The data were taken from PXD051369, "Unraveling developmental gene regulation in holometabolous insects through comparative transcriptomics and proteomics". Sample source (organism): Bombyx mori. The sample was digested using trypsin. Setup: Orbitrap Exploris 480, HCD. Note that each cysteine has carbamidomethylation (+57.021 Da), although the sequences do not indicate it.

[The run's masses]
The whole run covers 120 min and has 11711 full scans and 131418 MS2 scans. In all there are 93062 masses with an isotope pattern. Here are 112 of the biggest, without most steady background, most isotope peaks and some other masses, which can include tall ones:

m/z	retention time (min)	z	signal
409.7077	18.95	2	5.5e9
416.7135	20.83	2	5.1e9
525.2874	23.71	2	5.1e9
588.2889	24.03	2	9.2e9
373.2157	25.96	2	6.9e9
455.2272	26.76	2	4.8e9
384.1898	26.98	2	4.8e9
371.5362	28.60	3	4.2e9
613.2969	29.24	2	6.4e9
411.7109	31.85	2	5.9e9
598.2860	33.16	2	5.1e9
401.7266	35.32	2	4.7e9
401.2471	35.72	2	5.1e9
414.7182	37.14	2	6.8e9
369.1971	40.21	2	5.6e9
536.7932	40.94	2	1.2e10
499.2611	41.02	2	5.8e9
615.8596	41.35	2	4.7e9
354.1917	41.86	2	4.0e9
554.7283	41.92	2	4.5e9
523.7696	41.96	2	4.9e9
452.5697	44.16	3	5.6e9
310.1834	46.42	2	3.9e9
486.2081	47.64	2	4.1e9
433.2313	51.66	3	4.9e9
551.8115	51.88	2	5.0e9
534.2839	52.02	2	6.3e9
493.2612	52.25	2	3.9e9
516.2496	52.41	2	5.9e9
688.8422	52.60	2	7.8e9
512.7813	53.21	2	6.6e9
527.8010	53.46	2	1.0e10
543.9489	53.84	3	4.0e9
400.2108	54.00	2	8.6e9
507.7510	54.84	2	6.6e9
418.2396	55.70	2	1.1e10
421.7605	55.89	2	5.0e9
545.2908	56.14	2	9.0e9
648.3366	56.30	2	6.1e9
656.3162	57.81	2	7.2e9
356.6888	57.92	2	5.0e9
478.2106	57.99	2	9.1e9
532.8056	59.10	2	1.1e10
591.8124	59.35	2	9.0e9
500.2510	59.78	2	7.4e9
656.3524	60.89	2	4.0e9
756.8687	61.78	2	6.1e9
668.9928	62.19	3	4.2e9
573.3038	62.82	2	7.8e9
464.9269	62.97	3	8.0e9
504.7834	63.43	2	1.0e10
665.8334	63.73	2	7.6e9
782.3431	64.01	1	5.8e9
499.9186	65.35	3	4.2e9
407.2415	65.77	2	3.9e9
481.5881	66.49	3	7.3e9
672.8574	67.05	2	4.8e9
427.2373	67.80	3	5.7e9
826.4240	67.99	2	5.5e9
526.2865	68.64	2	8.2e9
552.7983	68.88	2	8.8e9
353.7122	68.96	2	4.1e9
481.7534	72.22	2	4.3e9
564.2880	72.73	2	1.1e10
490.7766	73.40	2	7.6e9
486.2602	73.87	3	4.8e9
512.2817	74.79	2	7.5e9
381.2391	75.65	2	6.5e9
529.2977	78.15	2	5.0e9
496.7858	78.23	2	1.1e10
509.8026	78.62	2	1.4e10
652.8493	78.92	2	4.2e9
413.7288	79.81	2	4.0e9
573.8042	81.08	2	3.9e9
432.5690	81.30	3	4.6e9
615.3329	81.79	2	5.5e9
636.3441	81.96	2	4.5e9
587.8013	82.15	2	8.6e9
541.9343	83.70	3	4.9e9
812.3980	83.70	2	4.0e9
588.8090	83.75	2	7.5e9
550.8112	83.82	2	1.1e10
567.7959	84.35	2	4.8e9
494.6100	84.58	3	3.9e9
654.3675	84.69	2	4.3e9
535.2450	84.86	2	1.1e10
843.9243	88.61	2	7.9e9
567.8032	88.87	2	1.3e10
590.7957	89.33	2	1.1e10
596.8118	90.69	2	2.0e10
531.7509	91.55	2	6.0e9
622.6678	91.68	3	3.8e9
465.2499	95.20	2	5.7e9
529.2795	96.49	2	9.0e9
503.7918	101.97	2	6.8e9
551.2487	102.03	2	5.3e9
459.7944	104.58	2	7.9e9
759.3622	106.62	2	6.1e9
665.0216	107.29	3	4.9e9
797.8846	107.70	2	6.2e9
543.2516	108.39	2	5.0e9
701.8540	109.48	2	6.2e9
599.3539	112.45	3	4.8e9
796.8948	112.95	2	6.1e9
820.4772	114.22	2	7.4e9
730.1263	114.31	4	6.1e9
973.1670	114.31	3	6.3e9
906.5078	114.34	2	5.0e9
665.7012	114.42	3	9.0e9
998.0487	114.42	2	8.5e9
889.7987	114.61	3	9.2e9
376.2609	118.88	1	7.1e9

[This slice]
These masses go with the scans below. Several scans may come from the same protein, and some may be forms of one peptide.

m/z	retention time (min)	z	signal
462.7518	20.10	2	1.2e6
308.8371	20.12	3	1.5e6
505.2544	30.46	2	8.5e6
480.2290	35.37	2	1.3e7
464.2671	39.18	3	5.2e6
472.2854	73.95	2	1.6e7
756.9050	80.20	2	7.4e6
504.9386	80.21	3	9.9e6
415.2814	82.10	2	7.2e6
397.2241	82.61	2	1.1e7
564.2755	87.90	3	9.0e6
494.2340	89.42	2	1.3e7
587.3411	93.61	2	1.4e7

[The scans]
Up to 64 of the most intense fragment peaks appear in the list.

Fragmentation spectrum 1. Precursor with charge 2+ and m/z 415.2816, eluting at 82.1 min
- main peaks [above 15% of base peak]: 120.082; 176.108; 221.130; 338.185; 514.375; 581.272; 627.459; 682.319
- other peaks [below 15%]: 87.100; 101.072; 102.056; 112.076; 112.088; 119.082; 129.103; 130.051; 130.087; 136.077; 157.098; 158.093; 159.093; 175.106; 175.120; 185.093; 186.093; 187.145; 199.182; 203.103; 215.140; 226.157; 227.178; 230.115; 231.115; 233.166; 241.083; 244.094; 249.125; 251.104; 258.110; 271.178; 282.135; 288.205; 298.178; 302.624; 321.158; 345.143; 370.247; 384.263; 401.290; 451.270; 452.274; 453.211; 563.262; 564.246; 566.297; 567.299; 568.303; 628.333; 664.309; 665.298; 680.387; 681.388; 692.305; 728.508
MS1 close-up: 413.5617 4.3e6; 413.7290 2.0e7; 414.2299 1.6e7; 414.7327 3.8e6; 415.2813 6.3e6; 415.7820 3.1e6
Best hit: TTILILR [0.99]
Protein: a variant or close relative of Uncharacterized protein (A0A8R2QYI5)
Ions assigned: 514.38: y4 | 627.46: y5 | 175.12: y1 | 401.29: y3 | 203.10: b2 | 175.11: a2 | 185.09: b2-18 | 271.18: y2-17 | 728.51: y6 | 288.21: y2 | 158.09: y1-17 | 298.18: b3-18 | 384.26: y3-17 | 112.09: immonium R-17

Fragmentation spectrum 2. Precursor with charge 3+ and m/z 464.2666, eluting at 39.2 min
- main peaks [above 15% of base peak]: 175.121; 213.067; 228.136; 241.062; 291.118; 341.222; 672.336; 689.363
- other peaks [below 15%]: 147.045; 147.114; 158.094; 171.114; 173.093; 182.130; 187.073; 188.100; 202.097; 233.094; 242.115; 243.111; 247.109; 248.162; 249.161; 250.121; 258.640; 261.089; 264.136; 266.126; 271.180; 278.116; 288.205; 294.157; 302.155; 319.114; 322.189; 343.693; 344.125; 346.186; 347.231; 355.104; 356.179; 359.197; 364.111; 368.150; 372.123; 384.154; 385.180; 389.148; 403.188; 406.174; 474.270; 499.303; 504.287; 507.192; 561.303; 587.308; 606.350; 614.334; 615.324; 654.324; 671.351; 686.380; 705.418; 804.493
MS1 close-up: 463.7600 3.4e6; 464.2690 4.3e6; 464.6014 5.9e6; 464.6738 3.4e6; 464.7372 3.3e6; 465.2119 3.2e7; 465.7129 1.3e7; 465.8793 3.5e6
Best hit: HQHIAVVSTAVTK [0.99]
Protein: Protein ROP (A0A8R1WI77)
Ions assigned: 403.19: b3 | 385.18: b3-18 | 294.16: b5^2 | 147.11: y1 | 258.64: b4^2 | 606.35: y6 | 248.16: y2 | 587.31: b5 | 705.42: y7 | 614.33: b12-17^2 | 266.13: b2 | 686.38: b6 | 202.10: b3^2 | 343.69: b6^2 | 804.49: y8 | 347.23: y3

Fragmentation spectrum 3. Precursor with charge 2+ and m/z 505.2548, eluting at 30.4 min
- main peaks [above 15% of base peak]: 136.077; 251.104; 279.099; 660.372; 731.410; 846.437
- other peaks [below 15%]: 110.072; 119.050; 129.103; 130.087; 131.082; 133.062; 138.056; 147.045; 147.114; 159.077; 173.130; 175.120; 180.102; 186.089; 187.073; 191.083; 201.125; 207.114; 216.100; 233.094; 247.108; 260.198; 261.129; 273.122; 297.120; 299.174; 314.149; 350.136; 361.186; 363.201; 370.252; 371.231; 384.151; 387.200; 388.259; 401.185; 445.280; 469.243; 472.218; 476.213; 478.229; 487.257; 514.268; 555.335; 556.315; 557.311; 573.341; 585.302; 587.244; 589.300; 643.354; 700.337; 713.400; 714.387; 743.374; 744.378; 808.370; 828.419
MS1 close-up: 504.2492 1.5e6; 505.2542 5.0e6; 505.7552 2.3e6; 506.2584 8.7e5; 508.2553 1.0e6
Best hit: YDASQGQLK [0.99]
Protein: Protein ROP (A0A8R1WI77)
Ions assigned: 136.08: immonium Y | 731.41: y7 | 279.10: b2 | 251.10: a2 | 846.44: y8 | 660.37: y6 | 445.28: y4 | 129.10: y1-18 | 147.11: y1 | 556.32: y5-17 | 573.34: y5 | 260.20: y2 | 130.09: y1-17 | 186.09: QG internal | 216.10: SQ internal | 159.08: AS internal | 350.14: b3 | 828.42: y8-18 | 314.15: QGQ internal | 388.26: y3 | 714.39: y7-17 | 273.12: SQG internal | 299.17: GQL internal | 371.23: y3-17 | 713.40: y7-18 | 187.07: DA internal | 131.08: AS-28 internal

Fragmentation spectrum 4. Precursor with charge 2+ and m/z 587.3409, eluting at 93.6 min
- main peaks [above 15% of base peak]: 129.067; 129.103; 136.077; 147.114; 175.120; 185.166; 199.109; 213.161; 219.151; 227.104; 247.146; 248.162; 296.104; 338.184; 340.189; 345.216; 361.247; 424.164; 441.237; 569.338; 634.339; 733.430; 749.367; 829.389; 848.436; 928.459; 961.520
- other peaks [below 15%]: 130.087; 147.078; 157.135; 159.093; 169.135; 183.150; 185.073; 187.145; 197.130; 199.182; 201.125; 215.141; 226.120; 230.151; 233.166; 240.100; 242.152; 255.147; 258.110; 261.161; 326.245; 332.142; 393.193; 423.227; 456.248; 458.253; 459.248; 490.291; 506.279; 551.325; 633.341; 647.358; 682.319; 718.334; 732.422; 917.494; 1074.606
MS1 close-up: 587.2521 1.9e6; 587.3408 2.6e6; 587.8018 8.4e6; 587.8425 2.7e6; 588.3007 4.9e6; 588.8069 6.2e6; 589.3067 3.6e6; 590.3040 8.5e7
Best hit: VLIVDQLSMR [0.99]
Protein: Protein ROP (A0A8R1WI77)
Ions assigned: 185.17: a2 | 213.16: b2 | 848.44: y7 | 961.52: y8 | 749.37: y6 | 634.34: y5 | 175.12: y1 | 456.25: IVDQ internal | 326.25: b3 | 393.19: y3 | 1074.61: y9 | 506.28: y4

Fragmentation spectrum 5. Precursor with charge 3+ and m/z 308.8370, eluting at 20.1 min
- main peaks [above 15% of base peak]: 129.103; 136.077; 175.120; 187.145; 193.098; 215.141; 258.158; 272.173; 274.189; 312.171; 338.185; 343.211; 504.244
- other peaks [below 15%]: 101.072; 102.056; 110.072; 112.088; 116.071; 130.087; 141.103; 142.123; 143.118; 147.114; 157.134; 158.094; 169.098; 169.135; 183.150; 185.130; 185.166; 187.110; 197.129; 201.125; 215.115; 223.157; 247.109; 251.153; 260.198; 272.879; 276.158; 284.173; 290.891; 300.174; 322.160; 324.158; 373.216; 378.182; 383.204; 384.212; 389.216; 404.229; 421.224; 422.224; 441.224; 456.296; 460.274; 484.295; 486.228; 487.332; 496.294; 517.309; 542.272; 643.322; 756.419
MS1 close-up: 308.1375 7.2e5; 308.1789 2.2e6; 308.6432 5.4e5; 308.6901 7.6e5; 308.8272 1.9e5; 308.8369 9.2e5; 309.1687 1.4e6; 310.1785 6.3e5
Best hit: APITTEHR [0.90]
Protein: Uncharacterized protein (A0A8R2QYI5)
Ions assigned: 175.12: y1 | 102.06: immonium E | 643.32: y5 | 110.07: immonium H | 322.16: y5^2 | 542.27: y4 | 141.10: a2 | 158.09: y1-17 | 441.22: y3 | 112.09: immonium R-17 | 169.10: b2

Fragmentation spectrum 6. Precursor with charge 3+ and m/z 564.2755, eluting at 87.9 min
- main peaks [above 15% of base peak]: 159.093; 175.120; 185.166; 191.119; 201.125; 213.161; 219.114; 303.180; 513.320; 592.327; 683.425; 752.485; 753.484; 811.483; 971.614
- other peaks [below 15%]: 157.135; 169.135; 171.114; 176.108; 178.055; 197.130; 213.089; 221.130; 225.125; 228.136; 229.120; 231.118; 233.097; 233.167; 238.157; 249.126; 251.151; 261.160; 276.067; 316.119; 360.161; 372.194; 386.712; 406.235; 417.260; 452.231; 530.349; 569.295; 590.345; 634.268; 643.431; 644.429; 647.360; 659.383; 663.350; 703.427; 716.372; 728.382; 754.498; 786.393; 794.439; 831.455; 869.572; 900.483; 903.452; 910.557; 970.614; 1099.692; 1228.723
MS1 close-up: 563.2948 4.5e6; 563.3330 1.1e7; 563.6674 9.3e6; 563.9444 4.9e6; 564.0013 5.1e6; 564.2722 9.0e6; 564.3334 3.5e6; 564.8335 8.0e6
Best hit: DIMEDAIEDKLDQR [0.90]
Protein: Protein ROP (A0A8R1WI77)
Ions assigned: 201.13: a2 | 175.12: y1 | 303.18: y2 | 229.12: b2 | 903.45: y7 | 360.16: b3 | 452.23: y7^2 | 659.38: y5

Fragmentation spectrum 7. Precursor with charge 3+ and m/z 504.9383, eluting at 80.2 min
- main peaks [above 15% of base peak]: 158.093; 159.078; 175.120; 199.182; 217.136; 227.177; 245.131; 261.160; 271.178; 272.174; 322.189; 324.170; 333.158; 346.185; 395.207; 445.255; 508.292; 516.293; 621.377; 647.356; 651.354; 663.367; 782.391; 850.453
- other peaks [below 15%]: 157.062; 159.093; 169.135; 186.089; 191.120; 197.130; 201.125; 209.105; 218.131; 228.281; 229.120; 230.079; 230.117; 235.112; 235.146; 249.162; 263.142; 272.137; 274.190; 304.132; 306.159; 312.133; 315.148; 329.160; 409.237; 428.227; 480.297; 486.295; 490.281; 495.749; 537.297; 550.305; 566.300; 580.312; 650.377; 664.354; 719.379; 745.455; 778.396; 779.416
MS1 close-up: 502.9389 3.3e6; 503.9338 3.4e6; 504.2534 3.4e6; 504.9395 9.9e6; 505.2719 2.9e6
Best hit: SVHALINDFAVGNR [0.99]
Protein: Protein ROP (A0A8R1WI77)
Ions assigned: 516.29: y5 | 199.18: LI-28 internal | 445.26: y4 | 346.19: y3 | 175.12: y1 | 850.45: b8 | 395.21: b4 | 508.29: b5 | 324.17: b3 | 322.19: HAL internal | 227.18: LI internal | 621.38: b6 | 158.09: y1-17 | 663.37: y6 | 329.16: y3-17 | 230.08: ND internal | 209.11: HA internal | 272.14: y2-17 | 306.16: b3-18 | 778.40: y7 | 490.28: b5-18 | 428.23: y4-17 | 480.30: a5

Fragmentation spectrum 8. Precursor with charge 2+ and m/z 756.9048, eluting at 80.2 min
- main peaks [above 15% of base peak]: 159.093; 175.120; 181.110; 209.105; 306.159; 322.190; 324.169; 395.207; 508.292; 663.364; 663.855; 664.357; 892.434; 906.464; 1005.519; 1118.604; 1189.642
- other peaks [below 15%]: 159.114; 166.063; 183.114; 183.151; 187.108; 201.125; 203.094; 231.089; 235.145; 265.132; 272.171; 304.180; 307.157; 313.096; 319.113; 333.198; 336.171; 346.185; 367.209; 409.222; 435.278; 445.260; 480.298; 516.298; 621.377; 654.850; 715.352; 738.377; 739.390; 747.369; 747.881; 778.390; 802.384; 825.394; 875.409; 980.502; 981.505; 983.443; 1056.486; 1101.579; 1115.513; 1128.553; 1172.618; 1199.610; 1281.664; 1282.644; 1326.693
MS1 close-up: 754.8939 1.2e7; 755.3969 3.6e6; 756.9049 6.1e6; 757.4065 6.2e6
The same neutral mass as scan 7, at another charge and at about the same time. The peaks in common include that scan's b5, b6, y1, y3, y4, y5, y6 and y7.
Best hit: SVHALINDFAVGNR [0.99]
Protein: Protein ROP (A0A8R1WI77)
Ions assigned: 1189.64: y11 | 1118.60: y10 | 324.17: b3 | 1005.52: y9 | 395.21: b4 | 892.43: y8 | 209.11: HA internal | 663.36: y6 | 306.16: b3-18 | 664.36: y12^2 M+1 | 508.29: b5 | 663.86: y12^2 | 175.12: y1 | 322.19: HAL internal | 181.11: HA-28 internal | 159.11: a2 | 778.39: y7 | 346.19: y3 | 367.21: a4 | 1326.69: y12 | 480.30: a5 | 516.30: y5 | 445.26: y4 | 621.38: b6 | 875.41: y8-17 | 654.85: y12-18^2 | 1172.62: y11-17 | 435.28: HALI internal | 187.11: b2 | 1101.58: y10-17

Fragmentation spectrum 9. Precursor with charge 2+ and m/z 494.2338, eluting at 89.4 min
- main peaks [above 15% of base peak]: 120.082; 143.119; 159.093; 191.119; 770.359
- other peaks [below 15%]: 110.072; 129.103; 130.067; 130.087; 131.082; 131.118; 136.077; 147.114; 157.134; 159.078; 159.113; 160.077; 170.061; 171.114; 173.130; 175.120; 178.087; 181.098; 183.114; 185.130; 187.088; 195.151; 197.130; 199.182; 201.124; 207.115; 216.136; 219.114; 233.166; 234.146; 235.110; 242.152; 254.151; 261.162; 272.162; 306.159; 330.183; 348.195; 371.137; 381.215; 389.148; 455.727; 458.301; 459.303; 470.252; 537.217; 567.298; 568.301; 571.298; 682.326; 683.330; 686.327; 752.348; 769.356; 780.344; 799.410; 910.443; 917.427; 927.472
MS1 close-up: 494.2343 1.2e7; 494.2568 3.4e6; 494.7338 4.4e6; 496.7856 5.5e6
Best hit: AFSDWFSK [0.99]
Protein: Uncharacterized protein (A0A8R2QYI5)
Ions assigned: 120.08: immonium F | 191.12: a2 | 159.09: immonium W | 234.15: y2 | 147.11: y1 | 381.22: y3 | 389.15: SDW internal | 129.10: y1-18 | 769.36: y6 | 219.11: b2 | 130.09: y1-17 | 567.30: y4 | 207.12: FS-28 internal | 235.11: FS internal | 216.14: y2-18 | 371.14: SDW-18 internal | 682.33: y5

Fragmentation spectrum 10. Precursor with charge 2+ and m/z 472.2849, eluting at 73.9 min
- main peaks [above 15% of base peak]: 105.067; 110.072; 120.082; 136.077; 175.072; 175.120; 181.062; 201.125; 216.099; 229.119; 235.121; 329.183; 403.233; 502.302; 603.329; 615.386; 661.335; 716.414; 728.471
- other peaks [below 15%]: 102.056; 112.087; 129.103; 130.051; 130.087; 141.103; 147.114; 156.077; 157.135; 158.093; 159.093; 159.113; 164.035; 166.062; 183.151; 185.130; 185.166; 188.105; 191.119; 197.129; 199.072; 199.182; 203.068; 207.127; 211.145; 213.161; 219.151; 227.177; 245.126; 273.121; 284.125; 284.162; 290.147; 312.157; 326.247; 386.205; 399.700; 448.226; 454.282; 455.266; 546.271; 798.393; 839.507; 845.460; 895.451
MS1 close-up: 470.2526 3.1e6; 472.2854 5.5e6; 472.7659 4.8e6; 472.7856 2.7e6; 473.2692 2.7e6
Best hit: SQLLVLDR [0.99]
Protein: Protein ROP (A0A8R1WI77)
Ions assigned: 216.10: b2 | 728.47: y6 | 175.12: y1 | 615.39: y5 | 502.30: y4 | 201.13: LD-28 internal | 403.23: y3 | 229.12: LD internal | 329.18: b3 | 199.07: b2-17 | 227.18: LL internal | 273.12: y2-17 | 386.21: y3-17 | 839.51: y7-17 | 199.18: LL-28 internal | 158.09: y1-17 | 185.17: LV-28 internal | 213.16: LV internal | 290.15: y2 | 312.16: b3-17 | 188.11: a2 | 326.25: LLV internal | 112.09: immonium R-17

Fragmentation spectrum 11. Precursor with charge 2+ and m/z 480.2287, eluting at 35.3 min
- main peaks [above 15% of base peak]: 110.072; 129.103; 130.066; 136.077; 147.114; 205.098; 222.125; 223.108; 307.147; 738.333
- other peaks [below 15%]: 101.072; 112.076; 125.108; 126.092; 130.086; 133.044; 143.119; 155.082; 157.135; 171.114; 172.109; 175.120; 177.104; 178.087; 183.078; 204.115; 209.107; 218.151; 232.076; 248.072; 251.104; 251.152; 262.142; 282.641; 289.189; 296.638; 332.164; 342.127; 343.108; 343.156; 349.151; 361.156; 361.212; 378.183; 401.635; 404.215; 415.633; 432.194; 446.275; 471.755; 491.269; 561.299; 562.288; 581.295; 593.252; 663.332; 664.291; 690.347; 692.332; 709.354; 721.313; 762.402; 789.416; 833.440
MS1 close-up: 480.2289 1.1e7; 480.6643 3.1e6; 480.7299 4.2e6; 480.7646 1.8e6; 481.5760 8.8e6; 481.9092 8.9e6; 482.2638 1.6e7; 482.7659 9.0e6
Best hit: SYQGYVDK [0.99]
Protein: Protein ROP (A0A8R1WI77)
Ions assigned: 223.11: a2 | 136.08: immonium Y | 129.10: y1-18 | 147.11: y1 | 130.09: y1-17 | 262.14: y2 | 101.07: immonium Q | 692.33: y6-17 | 581.30: y5 | 361.16: b3-18 | 282.64: y5-17^2 | 709.35: y6 | 361.21: y3 | 349.15: YQG internal | 251.10: b2

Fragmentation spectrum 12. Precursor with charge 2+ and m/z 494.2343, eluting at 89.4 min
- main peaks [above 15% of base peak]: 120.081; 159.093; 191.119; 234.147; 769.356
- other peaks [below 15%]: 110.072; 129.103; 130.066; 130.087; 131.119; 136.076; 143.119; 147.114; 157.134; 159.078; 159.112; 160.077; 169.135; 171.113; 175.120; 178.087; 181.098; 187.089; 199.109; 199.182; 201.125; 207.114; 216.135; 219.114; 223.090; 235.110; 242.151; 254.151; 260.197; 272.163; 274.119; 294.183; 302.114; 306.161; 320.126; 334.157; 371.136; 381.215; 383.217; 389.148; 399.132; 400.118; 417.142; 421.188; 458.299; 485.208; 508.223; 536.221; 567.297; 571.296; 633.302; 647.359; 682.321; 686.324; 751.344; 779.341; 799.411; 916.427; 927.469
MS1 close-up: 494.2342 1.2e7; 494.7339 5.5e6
Same precursor as scan 9 and at about the same time. The peaks in common include scan 9's b2, y1, y2, y3, y4, y5 and y6.
Best hit: AFSDWFSK [0.99]
Protein: Uncharacterized protein (A0A8R2QYI5)
Ions assigned: 120.08: immonium F | 191.12: a2 | 769.36: y6 | 159.09: immonium W | 234.15: y2 | 389.15: SDW internal | 381.22: y3 | 567.30: y4 | 147.11: y1 | 219.11: b2 | 129.10: y1-18 | 682.32: y5 | 130.09: y1-17 | 536.22: FSDW internal | 207.11: FS-28 internal | 916.43: y7 | 216.14: y2-18 | 751.34: y6-18 | 302.11: DW internal | 235.11: FS internal | 306.16: WF-28 internal | 371.14: SDW-18 internal | 421.19: WFS internal | 334.16: WF internal | 274.12: DW-28 internal

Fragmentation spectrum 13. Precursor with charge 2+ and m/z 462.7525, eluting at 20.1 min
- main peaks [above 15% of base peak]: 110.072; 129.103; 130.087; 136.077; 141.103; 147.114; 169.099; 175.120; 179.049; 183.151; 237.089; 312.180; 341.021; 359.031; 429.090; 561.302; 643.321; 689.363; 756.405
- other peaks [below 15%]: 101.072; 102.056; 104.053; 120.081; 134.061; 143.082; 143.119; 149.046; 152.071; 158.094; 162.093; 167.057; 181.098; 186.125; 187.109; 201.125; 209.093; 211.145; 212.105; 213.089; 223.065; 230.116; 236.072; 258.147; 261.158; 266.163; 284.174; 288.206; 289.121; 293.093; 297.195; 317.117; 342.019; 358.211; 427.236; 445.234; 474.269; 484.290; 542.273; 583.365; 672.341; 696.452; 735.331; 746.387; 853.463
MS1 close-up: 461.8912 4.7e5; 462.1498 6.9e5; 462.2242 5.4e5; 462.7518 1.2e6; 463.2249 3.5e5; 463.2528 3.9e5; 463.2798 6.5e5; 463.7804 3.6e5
The same neutral mass as scan 5, in a different charge state and at about the same time. Recurring here: that scan's b2, y1, y4 and y5.
Best hit: APITTEHR [0.99]
Protein: Uncharacterized protein (A0A8R2QYI5)
Ions assigned: 643.32: y5 | 756.41: y6 | 175.12: y1 | 110.07: immonium H | 141.10: a2 | 169.10: b2 | 312.18: y2 | 542.27: y4 | 102.06: immonium E | 427.24: y7^2 | 445.23: ITTE internal | 158.09: y1-17 | 853.46: y7

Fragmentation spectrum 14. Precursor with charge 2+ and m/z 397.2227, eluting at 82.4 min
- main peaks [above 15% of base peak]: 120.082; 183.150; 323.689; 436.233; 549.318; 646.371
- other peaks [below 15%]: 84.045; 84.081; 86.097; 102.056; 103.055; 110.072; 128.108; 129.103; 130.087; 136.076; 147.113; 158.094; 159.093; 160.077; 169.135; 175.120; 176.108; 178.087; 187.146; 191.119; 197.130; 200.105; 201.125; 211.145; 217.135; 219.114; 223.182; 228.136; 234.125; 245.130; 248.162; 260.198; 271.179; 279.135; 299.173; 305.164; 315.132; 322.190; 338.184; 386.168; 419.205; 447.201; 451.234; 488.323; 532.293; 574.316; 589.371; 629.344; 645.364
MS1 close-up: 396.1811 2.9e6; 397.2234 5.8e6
Best hit: no reliable match

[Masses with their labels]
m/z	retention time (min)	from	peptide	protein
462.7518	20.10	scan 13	APITTEHR	Uncharacterized protein (A0A8R2QYI5)
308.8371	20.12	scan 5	APITTEHR	Uncharacterized protein (A0A8R2QYI5)
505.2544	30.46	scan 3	YDASQGQLK	Protein ROP (A0A8R1WI77)
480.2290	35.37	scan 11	SYQGYVDK	Protein ROP (A0A8R1WI77)
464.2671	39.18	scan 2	HQHIAVVSTAVTK	Protein ROP (A0A8R1WI77)
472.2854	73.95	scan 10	SQLLVLDR	Protein ROP (A0A8R1WI77)
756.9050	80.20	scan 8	SVHALINDFAVGNR	Protein ROP (A0A8R1WI77)
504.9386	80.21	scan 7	SVHALINDFAVGNR	Protein ROP (A0A8R1WI77)
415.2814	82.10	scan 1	TTILILR	a variant or close relative of Uncharacterized protein (A0A8R2QYI5)
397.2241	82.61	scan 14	unassigned	-
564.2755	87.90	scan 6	DIMEDAIEDKLDQR	Protein ROP (A0A8R1WI77)
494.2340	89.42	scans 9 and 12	AFSDWFSK	Uncharacterized protein (A0A8R2QYI5)
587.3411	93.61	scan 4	VLIVDQLSMR	Protein ROP (A0A8R1WI77)

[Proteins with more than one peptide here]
- Scans 1, 5, 9, 12 and 13: 3 peptides of Uncharacterized protein (A0A8R2QYI5) or of its close relatives.
- Scans 2, 3, 4, 6, 7, 8, 10 and 11: 7 peptides of Protein ROP (A0A8R1WI77). These scans cover residues 33-42, 86-99, 231-238, 269-277, 293-305, 357-364 and 484-497 of its 587 residues.